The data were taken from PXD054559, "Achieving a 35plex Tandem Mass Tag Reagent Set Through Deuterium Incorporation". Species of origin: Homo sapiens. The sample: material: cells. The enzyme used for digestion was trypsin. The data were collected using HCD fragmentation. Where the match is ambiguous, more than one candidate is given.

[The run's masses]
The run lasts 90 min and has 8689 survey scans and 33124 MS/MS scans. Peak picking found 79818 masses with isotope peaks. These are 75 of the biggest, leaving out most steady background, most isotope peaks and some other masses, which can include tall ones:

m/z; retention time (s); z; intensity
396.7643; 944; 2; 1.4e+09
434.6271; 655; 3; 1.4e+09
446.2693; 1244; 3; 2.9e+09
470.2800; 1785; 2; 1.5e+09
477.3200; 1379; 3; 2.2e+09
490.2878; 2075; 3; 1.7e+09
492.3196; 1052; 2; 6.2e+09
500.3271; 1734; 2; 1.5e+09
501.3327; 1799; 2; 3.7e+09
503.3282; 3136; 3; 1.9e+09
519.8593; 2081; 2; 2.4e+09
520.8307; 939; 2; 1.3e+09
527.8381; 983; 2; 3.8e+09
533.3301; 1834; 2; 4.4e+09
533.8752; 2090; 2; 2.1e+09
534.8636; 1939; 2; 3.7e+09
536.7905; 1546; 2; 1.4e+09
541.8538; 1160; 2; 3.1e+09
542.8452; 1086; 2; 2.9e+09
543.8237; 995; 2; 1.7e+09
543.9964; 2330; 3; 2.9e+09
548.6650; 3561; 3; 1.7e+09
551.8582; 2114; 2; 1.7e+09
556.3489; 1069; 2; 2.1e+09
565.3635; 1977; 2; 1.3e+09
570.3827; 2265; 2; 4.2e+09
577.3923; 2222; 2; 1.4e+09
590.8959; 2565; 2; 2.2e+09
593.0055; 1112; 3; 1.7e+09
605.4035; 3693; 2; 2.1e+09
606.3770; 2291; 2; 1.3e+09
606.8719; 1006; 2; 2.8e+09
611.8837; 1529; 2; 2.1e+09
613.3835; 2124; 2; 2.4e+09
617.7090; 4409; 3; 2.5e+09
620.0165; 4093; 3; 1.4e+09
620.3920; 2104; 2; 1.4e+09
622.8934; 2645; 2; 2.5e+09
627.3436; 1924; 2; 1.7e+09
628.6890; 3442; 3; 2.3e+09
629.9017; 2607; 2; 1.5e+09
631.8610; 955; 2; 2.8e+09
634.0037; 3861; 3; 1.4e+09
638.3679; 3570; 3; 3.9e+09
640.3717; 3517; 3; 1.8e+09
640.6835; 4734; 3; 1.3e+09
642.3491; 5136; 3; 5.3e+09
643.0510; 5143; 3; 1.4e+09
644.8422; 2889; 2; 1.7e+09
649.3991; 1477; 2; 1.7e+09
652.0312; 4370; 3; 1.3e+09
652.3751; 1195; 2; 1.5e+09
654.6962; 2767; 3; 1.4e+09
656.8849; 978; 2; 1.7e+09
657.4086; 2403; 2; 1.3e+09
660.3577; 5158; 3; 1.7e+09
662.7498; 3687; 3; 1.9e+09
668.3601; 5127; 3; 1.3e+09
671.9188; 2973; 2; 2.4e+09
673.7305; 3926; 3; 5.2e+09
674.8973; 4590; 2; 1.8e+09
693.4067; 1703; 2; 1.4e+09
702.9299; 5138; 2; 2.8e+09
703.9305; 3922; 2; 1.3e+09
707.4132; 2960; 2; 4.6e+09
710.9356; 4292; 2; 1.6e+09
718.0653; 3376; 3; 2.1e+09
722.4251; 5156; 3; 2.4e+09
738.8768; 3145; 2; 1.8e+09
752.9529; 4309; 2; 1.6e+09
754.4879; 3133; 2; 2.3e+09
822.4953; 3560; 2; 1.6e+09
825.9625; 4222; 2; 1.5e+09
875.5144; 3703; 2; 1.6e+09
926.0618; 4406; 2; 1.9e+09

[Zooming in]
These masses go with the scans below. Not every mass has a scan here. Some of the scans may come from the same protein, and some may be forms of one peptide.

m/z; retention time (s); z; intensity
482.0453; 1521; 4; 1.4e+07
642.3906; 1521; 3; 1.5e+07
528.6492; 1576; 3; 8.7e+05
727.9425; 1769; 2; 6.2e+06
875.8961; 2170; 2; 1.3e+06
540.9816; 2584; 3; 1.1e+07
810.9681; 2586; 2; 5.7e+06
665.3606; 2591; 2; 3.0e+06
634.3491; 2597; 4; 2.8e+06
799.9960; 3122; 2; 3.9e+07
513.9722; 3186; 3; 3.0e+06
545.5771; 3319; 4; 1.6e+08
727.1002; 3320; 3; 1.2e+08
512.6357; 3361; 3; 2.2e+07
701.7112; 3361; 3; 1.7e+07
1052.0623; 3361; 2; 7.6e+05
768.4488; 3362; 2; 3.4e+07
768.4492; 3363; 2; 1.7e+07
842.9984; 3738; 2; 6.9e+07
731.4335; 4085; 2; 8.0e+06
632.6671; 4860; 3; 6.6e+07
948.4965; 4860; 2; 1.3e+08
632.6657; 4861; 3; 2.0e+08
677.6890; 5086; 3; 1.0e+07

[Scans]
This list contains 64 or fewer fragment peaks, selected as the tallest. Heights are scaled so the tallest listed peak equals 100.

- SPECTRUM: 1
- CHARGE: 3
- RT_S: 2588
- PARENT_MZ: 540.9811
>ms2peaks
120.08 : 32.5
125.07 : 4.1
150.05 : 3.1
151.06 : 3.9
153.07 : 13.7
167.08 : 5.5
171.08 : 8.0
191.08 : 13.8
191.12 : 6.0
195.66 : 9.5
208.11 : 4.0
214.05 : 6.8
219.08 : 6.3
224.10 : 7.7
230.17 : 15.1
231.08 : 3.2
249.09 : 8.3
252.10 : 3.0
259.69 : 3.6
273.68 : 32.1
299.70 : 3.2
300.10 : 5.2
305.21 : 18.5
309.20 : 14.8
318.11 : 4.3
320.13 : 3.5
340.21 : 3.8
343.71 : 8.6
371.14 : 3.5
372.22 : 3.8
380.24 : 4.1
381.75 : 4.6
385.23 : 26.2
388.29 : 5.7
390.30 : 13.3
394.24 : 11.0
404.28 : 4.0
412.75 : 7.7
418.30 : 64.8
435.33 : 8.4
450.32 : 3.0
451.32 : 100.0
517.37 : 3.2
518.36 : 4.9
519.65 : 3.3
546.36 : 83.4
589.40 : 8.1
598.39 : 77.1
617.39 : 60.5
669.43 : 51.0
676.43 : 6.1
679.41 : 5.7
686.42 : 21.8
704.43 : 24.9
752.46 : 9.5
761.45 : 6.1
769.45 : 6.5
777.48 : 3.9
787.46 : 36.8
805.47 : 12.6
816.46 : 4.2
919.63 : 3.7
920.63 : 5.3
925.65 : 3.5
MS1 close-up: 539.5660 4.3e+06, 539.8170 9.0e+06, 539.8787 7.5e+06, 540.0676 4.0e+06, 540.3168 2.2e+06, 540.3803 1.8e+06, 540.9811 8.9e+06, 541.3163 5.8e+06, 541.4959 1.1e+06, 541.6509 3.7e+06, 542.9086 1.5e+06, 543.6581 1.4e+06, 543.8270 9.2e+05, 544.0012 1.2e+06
Top candidate: (+304.21)-IQASTM(+15.99)AFK(+304.21)
Match confidence: almost certain
Could also be: nothing close
Protein: Transgelin-2 (TAGLN2, P37802)
What each peak is: y1 (451.32), y2 (598.39), y2++ (299.70), y3 (669.43), y4 (816.46), b1 (418.30), b2 (546.36), b3 (617.39), b4 (704.43), b5 (805.47), y4-CH4SO (752.46), b4-H2O (686.42), b5-H2O (787.46), a1 (390.30), a2 (518.36), a3 (589.40), a4 (676.43), a5 (777.48), p-CH4SO+++ (519.65), internal-M(+15.99)A-CO (191.08), internal-M(+15.99)A (219.08), internal-TM(+15.99)-H2O (231.08), internal-TM(+15.99) (249.09), internal-TM(+15.99)A (320.13), Imm-F (120.08), tag ion (305.21)

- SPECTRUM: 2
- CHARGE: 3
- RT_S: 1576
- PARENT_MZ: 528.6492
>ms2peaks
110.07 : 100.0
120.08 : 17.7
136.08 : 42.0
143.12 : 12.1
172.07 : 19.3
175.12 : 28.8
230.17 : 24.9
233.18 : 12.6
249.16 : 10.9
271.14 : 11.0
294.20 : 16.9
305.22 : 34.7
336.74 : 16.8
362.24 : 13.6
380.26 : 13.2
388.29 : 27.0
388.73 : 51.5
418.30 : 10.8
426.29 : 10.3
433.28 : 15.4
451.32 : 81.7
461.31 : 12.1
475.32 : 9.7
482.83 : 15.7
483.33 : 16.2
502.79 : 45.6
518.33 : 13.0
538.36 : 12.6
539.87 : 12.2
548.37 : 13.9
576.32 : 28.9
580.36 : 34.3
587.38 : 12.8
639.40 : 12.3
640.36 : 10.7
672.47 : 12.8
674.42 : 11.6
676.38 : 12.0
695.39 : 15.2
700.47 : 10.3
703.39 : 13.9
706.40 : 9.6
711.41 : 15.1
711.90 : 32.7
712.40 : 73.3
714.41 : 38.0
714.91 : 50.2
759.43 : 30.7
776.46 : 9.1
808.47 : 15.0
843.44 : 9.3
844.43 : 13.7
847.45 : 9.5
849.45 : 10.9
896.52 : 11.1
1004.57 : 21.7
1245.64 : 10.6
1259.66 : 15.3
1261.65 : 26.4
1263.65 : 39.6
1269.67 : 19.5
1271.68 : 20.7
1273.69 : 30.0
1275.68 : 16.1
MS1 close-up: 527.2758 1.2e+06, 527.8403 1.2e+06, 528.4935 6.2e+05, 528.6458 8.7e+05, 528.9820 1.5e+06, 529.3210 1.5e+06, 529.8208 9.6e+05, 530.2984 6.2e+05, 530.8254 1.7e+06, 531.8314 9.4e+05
Top candidate: (+304.21)-LRSDLDEK(+304.21)
Match confidence: highly likely
Could also be: nothing close
Protein: Cytospin-A (SPECC1L, Q69YQ0)
What each peak is: y1 (451.32), y2 (580.36), y3 (695.39), y4 (808.47), b1 (418.30), b4 (776.46), b4++ (388.73), b6 (1004.57), b6++ (502.79), b4-NH3 (759.43), tag ion (305.22)

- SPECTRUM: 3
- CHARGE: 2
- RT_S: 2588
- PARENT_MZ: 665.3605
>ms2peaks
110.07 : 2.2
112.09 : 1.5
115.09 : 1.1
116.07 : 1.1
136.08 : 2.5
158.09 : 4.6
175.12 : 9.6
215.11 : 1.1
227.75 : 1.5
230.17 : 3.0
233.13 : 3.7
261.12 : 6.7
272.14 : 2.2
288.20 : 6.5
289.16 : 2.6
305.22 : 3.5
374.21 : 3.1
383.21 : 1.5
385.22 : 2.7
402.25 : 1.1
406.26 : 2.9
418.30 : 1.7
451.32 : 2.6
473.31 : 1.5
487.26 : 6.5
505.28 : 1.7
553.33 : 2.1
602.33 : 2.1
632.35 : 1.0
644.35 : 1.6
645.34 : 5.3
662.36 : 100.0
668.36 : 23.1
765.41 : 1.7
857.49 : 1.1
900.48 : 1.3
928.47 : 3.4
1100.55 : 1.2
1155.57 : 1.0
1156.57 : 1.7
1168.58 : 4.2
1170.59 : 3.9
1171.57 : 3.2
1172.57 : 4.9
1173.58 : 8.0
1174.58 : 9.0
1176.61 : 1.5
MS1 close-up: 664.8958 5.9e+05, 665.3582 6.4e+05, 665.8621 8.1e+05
Top candidate: (+304.21)-TFDPYLGGR
Match confidence: almost certain
Could also be: nothing close
Protein: Heat shock 70 kDa protein 4L (HSPA4L, O95757)
What each peak is: y1 (175.12), y3 (289.16), y4 (402.25), y6 (662.36), b1 (406.26), b2 (553.33), b3 (668.36), b4 (765.41), b5 (928.47), y1-NH3 (158.09), y2-NH3 (215.11), y3-NH3 (272.14), y4-NH3 (385.22), y6-NH3 (645.34), a5 (900.48), internal-PY-CO (233.13), internal-PY (261.12), internal-PYL (374.21), Imm-R-NH3 (112.09), Imm-Y (136.08), tag ion (305.22)

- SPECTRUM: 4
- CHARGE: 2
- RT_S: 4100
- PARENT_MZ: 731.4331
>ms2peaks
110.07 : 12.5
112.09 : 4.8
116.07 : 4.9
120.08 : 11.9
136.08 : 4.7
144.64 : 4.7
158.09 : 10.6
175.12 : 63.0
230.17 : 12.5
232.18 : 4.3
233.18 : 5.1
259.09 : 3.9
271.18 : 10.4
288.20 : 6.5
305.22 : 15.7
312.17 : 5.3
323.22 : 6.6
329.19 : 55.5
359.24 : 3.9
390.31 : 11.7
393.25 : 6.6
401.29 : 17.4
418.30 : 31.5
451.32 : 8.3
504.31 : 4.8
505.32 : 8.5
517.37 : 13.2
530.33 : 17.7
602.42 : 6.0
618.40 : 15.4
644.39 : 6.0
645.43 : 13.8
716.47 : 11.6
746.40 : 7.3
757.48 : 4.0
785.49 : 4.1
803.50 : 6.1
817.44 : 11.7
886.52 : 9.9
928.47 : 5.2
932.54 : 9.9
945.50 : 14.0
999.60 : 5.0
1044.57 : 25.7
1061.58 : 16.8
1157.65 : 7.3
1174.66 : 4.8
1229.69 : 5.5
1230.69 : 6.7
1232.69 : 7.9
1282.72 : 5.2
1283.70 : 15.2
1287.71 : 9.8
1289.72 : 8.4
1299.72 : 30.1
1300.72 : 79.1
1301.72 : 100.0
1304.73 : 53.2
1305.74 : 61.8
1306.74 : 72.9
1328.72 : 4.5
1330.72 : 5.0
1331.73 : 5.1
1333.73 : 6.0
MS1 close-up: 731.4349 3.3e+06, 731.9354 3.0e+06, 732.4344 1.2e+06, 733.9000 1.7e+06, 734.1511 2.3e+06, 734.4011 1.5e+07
Top candidate: (+304.21)-LVQASEELLR
Match confidence: almost certain
Could also be: nothing close
Protein: Nucleoside diphosphate kinase 3 (NME3, Q13232)
What each peak is: y1 (175.12), y2 (288.20), y3 (401.29), y4 (530.33), y6 (746.40), y7 (817.44), y8 (945.50), y9 (1044.57), b1 (418.30), b2 (517.37), b3 (645.43), b4 (716.47), b5 (803.50), b6 (932.54), b7 (1061.58), b8 (1174.66), y1-NH3 (158.09), y2-NH3 (271.18), y8-NH3 (928.47), b5-H2O (785.49), b8-NH3 (1157.65), a1 (390.31), Imm-R-NH3 (112.09), tag ion (305.22)

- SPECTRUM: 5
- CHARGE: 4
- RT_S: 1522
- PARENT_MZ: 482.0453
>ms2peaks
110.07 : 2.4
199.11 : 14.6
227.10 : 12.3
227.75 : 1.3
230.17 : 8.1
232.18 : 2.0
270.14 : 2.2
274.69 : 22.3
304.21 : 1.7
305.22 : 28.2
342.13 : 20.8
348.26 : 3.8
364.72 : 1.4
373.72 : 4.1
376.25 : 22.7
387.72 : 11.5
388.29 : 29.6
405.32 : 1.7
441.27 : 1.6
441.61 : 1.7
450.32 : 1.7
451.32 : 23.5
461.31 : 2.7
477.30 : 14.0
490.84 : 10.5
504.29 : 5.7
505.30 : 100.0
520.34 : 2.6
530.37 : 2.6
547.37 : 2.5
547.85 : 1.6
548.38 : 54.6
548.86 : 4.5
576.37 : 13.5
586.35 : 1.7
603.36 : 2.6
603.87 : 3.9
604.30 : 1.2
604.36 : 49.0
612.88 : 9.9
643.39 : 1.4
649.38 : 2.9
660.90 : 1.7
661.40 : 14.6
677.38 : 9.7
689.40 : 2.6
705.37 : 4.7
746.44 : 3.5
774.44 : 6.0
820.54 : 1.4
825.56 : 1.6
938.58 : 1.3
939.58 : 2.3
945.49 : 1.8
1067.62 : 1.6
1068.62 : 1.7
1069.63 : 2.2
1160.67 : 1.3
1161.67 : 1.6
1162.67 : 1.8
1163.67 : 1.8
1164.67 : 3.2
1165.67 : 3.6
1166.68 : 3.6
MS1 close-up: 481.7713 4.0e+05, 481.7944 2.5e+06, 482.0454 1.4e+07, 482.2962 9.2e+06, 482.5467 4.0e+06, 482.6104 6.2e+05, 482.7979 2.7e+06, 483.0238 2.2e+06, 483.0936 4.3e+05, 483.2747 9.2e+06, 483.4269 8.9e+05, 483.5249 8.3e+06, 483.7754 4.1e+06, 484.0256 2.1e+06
Top candidate: (+304.21)-AEVPEDK(+304.21)PK(+304.21)
Match confidence: almost certain
Could also be: nothing close
Protein: Heat shock 70 kDa protein 4L (HSPA4L, O95757)
What each peak is: y1 (451.32), y2 (548.38), y2++ (274.69), y3++ (490.84), y5++ (612.88), y6++ (661.40), y6+++ (441.27), b1 (376.25), b2 (505.30), b3 (604.36), b6 (945.49), b7++ (689.40), y2-H2O (530.37), y5-H2O++ (603.87), b3-H2O (586.35), a1 (348.26), a2 (477.30), a3 (576.37), internal-PE-CO (199.11), internal-PE (227.10), internal-PED (342.13), internal-EDK(+304.21) (677.38), internal-PEDK(+304.21) (774.44), tag ion (305.22), y6+++ iso1 (441.61)

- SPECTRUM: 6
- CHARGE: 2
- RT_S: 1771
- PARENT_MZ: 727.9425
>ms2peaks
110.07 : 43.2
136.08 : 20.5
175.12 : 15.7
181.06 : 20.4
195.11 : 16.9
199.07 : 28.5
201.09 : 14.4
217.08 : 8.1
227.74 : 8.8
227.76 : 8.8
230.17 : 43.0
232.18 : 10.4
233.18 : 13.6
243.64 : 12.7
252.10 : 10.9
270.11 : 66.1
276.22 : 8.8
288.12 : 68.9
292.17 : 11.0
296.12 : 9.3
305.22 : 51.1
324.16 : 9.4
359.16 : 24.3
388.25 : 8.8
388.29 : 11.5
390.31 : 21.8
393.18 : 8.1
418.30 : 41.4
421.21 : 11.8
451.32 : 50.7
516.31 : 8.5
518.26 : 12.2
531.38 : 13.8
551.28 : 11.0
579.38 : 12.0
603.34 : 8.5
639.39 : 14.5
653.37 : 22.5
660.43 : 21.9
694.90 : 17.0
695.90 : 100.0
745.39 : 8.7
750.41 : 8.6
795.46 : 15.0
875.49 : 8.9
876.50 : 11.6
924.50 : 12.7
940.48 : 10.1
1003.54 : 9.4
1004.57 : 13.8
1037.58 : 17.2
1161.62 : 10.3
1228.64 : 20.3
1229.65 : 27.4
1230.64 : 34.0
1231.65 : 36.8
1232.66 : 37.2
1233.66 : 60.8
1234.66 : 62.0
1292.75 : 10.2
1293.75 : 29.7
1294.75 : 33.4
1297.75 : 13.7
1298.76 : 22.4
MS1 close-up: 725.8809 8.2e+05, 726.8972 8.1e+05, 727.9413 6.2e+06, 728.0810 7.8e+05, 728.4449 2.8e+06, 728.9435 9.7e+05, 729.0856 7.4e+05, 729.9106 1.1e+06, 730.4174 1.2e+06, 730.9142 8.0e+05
Top candidate: (+304.21)-IIESEQK(+304.21)
Match confidence: almost certain
Could also be: nothing close
Protein: Cytospin-A (SPECC1L, Q69YQ0)
What each peak is: y1 (451.32), y2 (579.38), y4 (795.46), y5 (924.50), y6 (1037.58), b1 (418.30), b2 (531.38), b3 (660.43), b5 (876.50), b6 (1004.57), a1 (390.31), tag ion (305.22)

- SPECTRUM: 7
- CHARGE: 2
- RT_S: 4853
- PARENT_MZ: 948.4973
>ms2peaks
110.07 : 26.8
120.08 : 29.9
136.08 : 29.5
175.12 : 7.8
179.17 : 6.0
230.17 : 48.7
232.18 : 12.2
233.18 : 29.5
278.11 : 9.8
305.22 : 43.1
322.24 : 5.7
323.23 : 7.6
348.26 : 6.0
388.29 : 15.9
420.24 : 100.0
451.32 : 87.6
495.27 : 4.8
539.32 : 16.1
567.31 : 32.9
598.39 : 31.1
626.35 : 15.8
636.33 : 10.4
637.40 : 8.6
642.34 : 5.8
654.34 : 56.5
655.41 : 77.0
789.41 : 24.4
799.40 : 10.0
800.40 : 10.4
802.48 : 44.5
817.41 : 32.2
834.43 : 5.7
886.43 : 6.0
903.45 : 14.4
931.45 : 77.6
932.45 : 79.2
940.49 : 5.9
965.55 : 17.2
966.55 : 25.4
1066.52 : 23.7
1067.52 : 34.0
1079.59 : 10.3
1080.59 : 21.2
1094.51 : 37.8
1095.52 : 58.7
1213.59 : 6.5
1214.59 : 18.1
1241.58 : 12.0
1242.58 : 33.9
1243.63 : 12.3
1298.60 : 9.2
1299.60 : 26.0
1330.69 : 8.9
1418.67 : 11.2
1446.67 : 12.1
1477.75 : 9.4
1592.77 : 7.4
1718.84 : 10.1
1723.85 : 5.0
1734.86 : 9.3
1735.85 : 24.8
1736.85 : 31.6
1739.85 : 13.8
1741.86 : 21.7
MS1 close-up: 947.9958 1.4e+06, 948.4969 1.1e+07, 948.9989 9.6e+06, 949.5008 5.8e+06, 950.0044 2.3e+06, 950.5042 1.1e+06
Top candidate: (+304.21)-DFSYNYFGFK(+304.21)
Match confidence: almost certain
Could also be: nothing close
Protein: Ribonucleoside-diphosphate reductase large subunit (RRM1, P23921)
What each peak is: y1 (451.32), y2 (598.39), y3 (655.41), y4 (802.48), y5 (965.55), y6 (1079.59), b1 (420.24), b2 (567.31), b3 (654.34), b4 (817.41), b5 (931.45), b6 (1094.51), b7 (1241.58), b8 (1298.60), y3-H2O (637.40), b3-H2O (636.33), b4-H2O (799.40), a2 (539.32), a3 (626.35), a4 (789.41), a5 (903.45), a6 (1066.52), a7 (1213.59), internal-YN (278.11), Imm-F (120.08), Imm-Y (136.08), tag ion (305.22), b4-H2O iso1 (800.40), b5 iso1 (932.45)

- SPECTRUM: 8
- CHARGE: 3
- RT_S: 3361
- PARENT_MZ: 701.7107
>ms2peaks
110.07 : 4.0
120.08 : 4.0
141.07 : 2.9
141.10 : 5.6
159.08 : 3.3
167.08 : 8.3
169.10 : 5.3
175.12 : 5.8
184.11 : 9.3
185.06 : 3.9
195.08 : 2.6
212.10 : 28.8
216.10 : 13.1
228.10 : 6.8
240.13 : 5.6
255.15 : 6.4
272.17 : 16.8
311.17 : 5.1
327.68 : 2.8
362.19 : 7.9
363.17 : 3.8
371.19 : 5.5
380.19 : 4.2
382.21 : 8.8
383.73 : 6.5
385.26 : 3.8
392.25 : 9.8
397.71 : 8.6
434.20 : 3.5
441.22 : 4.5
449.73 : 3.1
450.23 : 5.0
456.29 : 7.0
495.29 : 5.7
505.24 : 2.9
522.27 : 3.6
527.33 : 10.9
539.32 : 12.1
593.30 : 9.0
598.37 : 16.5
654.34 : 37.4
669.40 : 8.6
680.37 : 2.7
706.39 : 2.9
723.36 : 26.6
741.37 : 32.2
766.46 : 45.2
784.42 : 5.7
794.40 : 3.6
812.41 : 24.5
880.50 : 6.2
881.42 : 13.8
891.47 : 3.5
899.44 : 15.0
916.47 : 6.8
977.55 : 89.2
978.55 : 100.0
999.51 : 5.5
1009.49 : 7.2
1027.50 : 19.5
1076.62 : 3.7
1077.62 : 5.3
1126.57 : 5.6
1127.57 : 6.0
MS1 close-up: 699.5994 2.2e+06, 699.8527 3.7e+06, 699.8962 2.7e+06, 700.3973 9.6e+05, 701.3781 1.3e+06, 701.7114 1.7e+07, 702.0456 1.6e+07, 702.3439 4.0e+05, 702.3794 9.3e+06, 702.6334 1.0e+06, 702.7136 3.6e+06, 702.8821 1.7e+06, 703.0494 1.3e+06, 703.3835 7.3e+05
Top candidate: (+304.21)-SFDSASQVPNPAAAAIPR
Match confidence: almost certain
Could also be: nothing close
Protein: Cytospin-A (SPECC1L, Q69YQ0)
What each peak is: y1 (175.12), y2 (272.17), y3 (385.26), y4 (456.29), y5 (527.33), y6 (598.37), y7 (669.40), y8 (766.46), y8++ (383.73), y9 (880.50), y10 (977.55), y11 (1076.62), b1 (392.25), b2 (539.32), b3 (654.34), b4 (741.37), b5 (812.41), b6 (899.44), b7 (1027.50), b8 (1126.57), y2-NH3 (255.15), b4-H2O (723.36), b5-H2O (794.40), b7-H2O (1009.49), a5 (784.42), a7 (999.51), internal-SA-H2O (141.07), internal-PA-CO (141.10), internal-SA (159.08), internal-PA (169.10), internal-PN-CO (184.11), internal-PN (212.10), internal-SQ (216.10), internal-PAA (240.13), internal-VPN (311.17), internal-PNPA (380.19), internal-PAAAA (382.21), internal-PAAAAI (495.29), internal-PNPAAA (522.27), Imm-F (120.08), y10 iso1 (978.55), b8 iso1 (1127.57)

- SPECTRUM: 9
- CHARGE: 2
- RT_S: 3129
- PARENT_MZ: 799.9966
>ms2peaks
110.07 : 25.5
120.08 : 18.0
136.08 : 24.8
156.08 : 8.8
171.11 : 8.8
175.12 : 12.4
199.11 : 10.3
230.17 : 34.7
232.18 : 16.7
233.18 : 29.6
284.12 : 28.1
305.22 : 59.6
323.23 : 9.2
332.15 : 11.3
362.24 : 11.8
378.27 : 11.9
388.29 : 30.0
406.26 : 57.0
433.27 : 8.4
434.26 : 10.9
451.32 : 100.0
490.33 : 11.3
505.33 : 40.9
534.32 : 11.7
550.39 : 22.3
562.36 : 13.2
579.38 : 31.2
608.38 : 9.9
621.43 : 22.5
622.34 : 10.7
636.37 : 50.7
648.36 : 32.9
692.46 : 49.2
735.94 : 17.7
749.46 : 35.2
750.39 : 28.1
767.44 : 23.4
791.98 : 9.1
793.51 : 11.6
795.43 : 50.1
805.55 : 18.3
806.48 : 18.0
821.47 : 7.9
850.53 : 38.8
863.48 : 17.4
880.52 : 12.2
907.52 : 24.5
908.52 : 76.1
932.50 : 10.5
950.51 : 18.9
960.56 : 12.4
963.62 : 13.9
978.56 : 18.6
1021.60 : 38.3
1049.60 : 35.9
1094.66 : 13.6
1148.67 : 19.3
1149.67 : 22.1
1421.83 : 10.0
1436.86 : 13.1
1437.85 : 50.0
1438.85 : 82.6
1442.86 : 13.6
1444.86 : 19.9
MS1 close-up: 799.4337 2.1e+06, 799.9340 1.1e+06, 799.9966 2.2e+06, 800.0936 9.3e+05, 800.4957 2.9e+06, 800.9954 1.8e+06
Top candidate: (+304.21)-TVMLGTAAVK(+304.21)
Match confidence: almost certain
Could also be: nothing close
Protein: Ras-related protein Rab-25 (RAB25, P57735)
What each peak is: y1 (451.32), y2 (550.39), y3 (621.43), y4 (692.46), y5 (793.51), y6 (850.53), y7 (963.62), y8 (1094.66), b1 (406.26), b2 (505.33), b3 (636.37), b4 (749.46), b5 (806.48), b6 (907.52), b7 (978.56), b8 (1049.60), b9 (1148.67), b7-H2O (960.56), a1 (378.27), a3 (608.38), a8 (1021.60), tag ion (305.22), b9 iso1 (1149.67)

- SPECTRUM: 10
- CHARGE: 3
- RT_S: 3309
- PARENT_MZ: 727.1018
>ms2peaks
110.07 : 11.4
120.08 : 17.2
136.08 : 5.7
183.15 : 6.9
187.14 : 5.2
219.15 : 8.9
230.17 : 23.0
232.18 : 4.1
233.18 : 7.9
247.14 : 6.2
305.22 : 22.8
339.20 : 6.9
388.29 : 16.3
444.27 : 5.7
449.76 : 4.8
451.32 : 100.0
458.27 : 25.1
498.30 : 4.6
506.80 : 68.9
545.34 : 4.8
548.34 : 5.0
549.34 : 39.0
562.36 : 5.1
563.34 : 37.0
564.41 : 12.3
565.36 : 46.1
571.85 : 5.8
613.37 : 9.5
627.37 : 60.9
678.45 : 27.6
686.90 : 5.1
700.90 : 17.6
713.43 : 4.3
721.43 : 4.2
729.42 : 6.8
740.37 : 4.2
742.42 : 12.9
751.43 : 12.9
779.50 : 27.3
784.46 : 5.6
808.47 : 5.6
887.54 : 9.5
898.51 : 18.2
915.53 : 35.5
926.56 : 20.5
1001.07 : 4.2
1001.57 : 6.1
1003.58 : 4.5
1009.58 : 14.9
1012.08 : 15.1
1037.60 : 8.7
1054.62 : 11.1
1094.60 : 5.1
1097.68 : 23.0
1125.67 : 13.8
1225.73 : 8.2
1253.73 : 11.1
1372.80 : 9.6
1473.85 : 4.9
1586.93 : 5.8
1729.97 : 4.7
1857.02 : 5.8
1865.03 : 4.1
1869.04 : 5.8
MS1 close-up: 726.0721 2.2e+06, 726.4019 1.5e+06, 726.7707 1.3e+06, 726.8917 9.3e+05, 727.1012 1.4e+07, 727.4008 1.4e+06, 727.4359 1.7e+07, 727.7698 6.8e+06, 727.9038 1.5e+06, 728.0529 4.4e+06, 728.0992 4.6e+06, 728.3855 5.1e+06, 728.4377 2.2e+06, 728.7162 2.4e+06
Top candidate: (+304.21)-TRPAANPIQFTLNK(+304.21)
Match confidence: almost certain
Could also be: nothing close
Protein: Ribonucleoside-diphosphate reductase large subunit (RRM1, P23921)
What each peak is: y1 (451.32), y2 (565.36), y3 (678.45), y4 (779.50), y5 (926.56), y6 (1054.62), b2 (562.36), b6 (915.53), b6++ (458.27), b7++ (506.80), b8 (1125.67), b8++ (563.34), b9 (1253.73), b9++ (627.37), b10++ (700.90), b11++ (751.43), y2-NH3 (548.34), y6-NH3 (1037.60), b2-NH3 (545.34), b4-NH3 (713.43), b5-NH3 (784.46), b6-NH3 (898.51), b6-NH3++ (449.76), b11-H2O++ (742.42), a6 (887.54), a8 (1097.68), a9 (1225.73), p-NH3+++ (721.43), internal-PIQ (339.20), Imm-F (120.08), tag ion (305.22)

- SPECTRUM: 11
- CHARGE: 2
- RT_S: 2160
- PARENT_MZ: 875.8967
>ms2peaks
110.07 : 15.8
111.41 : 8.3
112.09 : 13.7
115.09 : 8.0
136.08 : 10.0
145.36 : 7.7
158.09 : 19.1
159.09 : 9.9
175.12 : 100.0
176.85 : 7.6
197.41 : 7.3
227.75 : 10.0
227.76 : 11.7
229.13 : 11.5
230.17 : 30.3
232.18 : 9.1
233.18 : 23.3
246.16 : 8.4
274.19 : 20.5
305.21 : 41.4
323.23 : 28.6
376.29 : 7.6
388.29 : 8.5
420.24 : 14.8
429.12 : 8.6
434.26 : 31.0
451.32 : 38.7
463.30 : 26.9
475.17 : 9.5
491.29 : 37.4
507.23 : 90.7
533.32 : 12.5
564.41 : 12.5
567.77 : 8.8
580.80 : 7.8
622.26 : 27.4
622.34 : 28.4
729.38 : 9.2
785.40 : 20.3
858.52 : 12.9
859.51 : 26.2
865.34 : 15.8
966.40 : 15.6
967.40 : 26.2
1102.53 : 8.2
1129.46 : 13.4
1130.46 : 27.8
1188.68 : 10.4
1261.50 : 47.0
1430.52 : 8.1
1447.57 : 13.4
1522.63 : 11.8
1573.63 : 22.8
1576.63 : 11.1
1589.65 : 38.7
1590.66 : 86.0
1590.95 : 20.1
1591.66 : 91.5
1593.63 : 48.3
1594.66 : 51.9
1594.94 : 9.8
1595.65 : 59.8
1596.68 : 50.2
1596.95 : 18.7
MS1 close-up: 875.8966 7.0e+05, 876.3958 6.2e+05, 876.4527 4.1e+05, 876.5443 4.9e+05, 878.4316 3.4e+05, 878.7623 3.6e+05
Top candidate: (+304.21)-WMYTGGEDC(+57.02)TAR
Match confidence: almost certain
Could also be: nothing close
Protein: Target of rapamycin complex subunit LST8 (MLST8, Q9BVC4)
What each peak is: y1 (175.12), y2 (246.16), y4 (507.23), y5 (622.26), y8 (865.34), y9 (966.40), y10 (1129.46), b1 (491.29), b2 (622.34), b3 (785.40), y1-NH3 (158.09), y2-NH3 (229.13), a1 (463.30), Imm-R-NH3 (112.09), Imm-Y (136.08), Imm-W (159.09), tag ion (305.21)

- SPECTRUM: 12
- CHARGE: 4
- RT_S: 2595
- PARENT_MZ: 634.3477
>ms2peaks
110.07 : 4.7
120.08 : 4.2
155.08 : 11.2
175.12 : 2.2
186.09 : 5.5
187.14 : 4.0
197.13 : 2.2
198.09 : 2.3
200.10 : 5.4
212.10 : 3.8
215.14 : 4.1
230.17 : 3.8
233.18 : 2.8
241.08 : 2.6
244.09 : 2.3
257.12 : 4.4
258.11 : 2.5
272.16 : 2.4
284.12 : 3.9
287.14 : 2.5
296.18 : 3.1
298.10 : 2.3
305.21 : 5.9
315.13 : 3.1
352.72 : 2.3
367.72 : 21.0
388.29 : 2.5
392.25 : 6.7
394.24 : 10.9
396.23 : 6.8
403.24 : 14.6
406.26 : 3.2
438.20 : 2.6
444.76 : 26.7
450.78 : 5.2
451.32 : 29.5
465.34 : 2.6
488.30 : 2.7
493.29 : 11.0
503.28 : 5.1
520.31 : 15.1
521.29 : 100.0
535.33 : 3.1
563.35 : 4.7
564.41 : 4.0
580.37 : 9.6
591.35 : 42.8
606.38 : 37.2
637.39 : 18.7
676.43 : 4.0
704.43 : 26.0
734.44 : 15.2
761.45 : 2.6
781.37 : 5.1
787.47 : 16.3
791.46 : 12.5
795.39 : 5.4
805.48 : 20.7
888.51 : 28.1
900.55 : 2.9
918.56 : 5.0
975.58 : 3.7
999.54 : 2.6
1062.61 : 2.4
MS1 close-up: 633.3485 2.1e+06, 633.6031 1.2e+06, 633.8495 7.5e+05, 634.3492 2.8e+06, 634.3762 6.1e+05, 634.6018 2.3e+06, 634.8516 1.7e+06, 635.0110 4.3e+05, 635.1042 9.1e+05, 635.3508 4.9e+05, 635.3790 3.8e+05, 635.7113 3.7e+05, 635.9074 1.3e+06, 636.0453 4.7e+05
Top candidate: (+304.21)-TNAITLGSAQAGQEPGPGEK(+304.21)
Match confidence: almost certain
Could also be: nothing close
Protein: Ras-related protein Rab-25 (RAB25, P57735)
What each peak is: y1 (451.32), y2 (580.37), y3 (637.39), y4 (734.44), y4++ (367.72), y5 (791.46), y5++ (396.23), y6 (888.51), y6++ (444.76), b1 (406.26), b2 (520.31), b3 (591.35), b4 (704.43), b5 (805.48), b6 (918.56), b7 (975.58), b8 (1062.61), y7-H2O (999.54), b2-NH3 (503.28), b5-H2O (787.47), b6-H2O (900.55), a3 (563.35), a4 (676.43), internal-PG (155.08), internal-NA (186.09), internal-IT-CO (187.14), internal-IT-H2O (197.13), internal-AQ (200.10), internal-GPG (212.10), internal-IT (215.14), internal-QAG (257.12), internal-QE (258.11), internal-TLG (272.16), internal-EPG (284.12), internal-SAQ (287.14), internal-GQE (315.13), internal-PGPGE (438.20), tag ion (305.21)

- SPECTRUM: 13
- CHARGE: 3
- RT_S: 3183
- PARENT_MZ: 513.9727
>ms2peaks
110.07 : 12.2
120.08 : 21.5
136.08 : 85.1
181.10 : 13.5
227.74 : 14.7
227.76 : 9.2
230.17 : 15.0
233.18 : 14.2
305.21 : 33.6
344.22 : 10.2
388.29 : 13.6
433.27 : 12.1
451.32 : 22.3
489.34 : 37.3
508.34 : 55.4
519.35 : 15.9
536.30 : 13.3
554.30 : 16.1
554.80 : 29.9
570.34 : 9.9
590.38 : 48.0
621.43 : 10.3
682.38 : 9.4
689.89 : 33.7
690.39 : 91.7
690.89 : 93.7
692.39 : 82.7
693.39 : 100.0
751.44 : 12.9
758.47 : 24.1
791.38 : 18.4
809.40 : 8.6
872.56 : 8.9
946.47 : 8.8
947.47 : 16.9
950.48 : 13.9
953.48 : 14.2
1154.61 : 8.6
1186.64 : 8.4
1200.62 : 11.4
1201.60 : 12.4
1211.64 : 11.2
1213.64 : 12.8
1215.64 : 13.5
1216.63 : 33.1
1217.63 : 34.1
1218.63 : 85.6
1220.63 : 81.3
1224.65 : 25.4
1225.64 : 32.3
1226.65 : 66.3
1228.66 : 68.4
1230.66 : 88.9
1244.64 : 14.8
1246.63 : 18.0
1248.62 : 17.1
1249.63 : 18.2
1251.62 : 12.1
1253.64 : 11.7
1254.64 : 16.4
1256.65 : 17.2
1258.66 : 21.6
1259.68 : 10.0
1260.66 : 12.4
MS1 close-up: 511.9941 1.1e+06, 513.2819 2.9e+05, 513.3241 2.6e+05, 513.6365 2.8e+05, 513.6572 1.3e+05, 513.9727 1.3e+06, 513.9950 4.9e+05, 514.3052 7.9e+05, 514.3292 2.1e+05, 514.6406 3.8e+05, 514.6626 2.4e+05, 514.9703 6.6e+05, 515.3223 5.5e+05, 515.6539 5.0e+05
Top candidate: unassigned

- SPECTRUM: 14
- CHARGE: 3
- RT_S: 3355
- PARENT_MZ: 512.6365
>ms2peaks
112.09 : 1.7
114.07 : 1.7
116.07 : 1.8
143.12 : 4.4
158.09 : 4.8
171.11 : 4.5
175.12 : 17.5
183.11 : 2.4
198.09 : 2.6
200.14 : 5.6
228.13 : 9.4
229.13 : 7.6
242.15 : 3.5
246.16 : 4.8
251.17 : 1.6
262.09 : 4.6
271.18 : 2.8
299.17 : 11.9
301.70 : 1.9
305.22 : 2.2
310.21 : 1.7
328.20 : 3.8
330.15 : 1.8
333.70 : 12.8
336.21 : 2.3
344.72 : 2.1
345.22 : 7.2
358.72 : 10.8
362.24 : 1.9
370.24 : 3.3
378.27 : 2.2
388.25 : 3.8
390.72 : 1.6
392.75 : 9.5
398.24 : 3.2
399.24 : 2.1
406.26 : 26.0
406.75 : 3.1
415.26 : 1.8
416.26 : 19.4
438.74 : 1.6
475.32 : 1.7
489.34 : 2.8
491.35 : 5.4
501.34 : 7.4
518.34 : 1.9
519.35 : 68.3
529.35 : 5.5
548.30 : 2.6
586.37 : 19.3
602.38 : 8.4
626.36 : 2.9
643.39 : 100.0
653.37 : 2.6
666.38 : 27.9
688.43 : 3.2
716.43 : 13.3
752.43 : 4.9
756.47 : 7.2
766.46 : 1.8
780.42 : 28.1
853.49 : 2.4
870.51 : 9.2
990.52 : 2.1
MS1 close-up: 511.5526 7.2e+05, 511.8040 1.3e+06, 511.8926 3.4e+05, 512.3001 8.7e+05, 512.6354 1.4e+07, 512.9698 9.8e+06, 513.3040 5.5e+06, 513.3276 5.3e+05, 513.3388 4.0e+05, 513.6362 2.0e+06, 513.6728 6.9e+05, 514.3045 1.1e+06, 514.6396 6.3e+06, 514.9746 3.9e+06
Top candidate: (+304.21)-TLM(+15.99)NLGGLAVAR
Match confidence: almost certain
Could also be: nothing close
Protein: Transgelin-2 (TAGLN2, P37802)
What each peak is: y1 (175.12), y2 (246.16), y3 (345.22), y4 (416.26), y5 (529.35), y6 (586.37), y7 (643.39), y8 (756.47), y9 (870.51), b1 (406.26), b2 (519.35), b3 (666.38), b4 (780.42), y1-NH3 (158.09), y2-NH3 (229.13), y3-NH3 (328.20), y4-NH3 (399.24), y7-NH3 (626.36), y9-NH3 (853.49), b2-H2O (501.34), b3-CH4SO (602.38), b4-CH4SO (716.43), b7-NH3 (990.52), a1 (378.27), a2 (491.35), a4 (752.43), internal-LG-CO (143.12), internal-LG (171.11), internal-NL-CO (200.14), internal-NL (228.13), internal-GLA (242.15), internal-M(+15.99)N (262.09), internal-GGLA (299.17), Imm-R-NH3 (112.09), tag ion (305.22)

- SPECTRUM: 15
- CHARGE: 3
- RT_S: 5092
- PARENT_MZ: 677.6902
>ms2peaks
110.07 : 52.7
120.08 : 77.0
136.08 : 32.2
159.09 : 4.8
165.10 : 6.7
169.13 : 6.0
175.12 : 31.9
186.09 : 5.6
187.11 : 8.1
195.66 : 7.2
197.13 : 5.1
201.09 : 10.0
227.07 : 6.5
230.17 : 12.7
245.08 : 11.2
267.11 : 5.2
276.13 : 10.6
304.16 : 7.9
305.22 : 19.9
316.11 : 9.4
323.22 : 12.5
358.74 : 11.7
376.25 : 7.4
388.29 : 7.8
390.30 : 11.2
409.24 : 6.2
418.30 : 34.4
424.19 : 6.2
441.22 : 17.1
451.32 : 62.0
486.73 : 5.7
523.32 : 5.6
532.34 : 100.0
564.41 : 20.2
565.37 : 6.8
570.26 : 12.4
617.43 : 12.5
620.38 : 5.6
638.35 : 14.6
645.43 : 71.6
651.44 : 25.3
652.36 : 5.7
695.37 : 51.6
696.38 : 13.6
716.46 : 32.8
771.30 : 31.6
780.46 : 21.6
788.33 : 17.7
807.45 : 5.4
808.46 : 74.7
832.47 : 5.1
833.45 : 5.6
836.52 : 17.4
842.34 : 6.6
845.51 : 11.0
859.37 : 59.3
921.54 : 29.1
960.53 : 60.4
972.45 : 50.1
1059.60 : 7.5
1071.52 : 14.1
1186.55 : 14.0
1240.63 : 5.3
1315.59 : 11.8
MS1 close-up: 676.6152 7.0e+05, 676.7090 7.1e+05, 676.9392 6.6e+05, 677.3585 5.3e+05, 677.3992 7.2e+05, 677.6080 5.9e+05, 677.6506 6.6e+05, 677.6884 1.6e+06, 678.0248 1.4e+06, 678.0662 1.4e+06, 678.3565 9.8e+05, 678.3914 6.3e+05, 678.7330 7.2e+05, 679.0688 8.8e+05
Top candidate: (+304.21)-INLAEDVLAW(+31.99)EHER
Match confidence: highly likely
Could also be: nothing close
Protein: BOS complex subunit NCLN (NCLN, Q969V3)
What each peak is: y1 (175.12), y2 (304.16), y3 (441.22), y4 (570.26), y5 (788.33), y6 (859.37), y7 (972.45), y7++ (486.73), y8 (1071.52), y9 (1186.55), y10 (1315.59), b1 (418.30), b2 (532.34), b3 (645.43), b4 (716.46), b5 (845.51), b6 (960.53), b7 (1059.60), y3-NH3 (424.19), y5-NH3 (771.30), y6-NH3 (842.34), a1 (390.30), a3 (617.43), internal-AE (201.09), internal-ED-H2O (227.07), internal-ED (245.08), internal-EH (267.11), internal-AED (316.11), Imm-H (110.07), Imm-W (159.09), tag ion (305.22)

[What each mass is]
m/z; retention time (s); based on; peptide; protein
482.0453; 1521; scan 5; (+304.21)-AEVPEDK(+304.21)PK(+304.21); HSPA4L
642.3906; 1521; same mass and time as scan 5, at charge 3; (+304.21)-AEVPEDK(+304.21)PK(+304.21); HSPA4L
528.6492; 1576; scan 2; (+304.21)-LRSDLDEK(+304.21); SPECC1L
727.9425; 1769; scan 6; (+304.21)-IIESEQK(+304.21); SPECC1L
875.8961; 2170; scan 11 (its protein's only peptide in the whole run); (+304.21)-WMYTGGEDC(+57.02)TAR; MLST8 (rests on one peptide)
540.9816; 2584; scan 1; (+304.21)-IQASTM(+15.99)AFK(+304.21); TAGLN2
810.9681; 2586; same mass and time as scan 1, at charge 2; (+304.21)-IQASTM(+15.99)AFK(+304.21); TAGLN2
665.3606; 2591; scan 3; (+304.21)-TFDPYLGGR; HSPA4L
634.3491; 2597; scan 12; (+304.21)-TNAITLGSAQAGQEPGPGEK(+304.21); RAB25
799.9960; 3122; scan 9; (+304.21)-TVMLGTAAVK(+304.21); RAB25
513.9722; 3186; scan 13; not assigned; -
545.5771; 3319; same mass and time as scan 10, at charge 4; (+304.21)-TRPAANPIQFTLNK(+304.21); RRM1
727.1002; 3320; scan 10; (+304.21)-TRPAANPIQFTLNK(+304.21); RRM1
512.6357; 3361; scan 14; (+304.21)-TLM(+15.99)NLGGLAVAR; TAGLN2
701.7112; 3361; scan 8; (+304.21)-SFDSASQVPNPAAAAIPR; SPECC1L
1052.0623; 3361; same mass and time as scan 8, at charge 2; (+304.21)-SFDSASQVPNPAAAAIPR; SPECC1L
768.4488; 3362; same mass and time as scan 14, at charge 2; (+304.21)-TLM(+15.99)NLGGLAVAR; TAGLN2
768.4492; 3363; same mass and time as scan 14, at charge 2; (+304.21)-TLM(+15.99)NLGGLAVAR; TAGLN2
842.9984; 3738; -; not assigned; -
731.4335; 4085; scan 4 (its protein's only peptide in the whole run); (+304.21)-LVQASEELLR; NME3 (rests on one peptide)
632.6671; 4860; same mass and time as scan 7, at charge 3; (+304.21)-DFSYNYFGFK(+304.21); RRM1
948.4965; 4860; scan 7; (+304.21)-DFSYNYFGFK(+304.21); RRM1
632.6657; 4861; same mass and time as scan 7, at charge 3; (+304.21)-DFSYNYFGFK(+304.21); RRM1
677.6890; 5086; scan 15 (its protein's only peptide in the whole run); (+304.21)-INLAEDVLAW(+31.99)EHER; NCLN (rests on one peptide)

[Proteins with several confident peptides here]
- Scans 1 and 14: 2 peptides of Transgelin-2 (TAGLN2, P37802). These scans cover residues 80-88 and 128-139 of its 199 residues.
- Scans 2, 6 and 8: 3 peptides of Cytospin-A (SPECC1L, Q69YQ0). These scans cover residues 547-553, 672-679 and 847-864 of its 1117 residues.
- Scans 3 and 5: 2 peptides of Heat shock 70 kDa protein 4L (HSPA4L, O95757). These scans cover residues 226-234 and 793-801 of its 839 residues.
- Scans 7 and 10: 2 peptides of Ribonucleoside-diphosphate reductase large subunit (RRM1, P23921). These scans cover residues 140-149 and 741-754 of its 792 residues.
- Scans 9 and 12: 2 peptides of Ras-related protein Rab-25 (RAB25, P57735). These scans cover residues 53-62 and 187-206 of its 213 residues.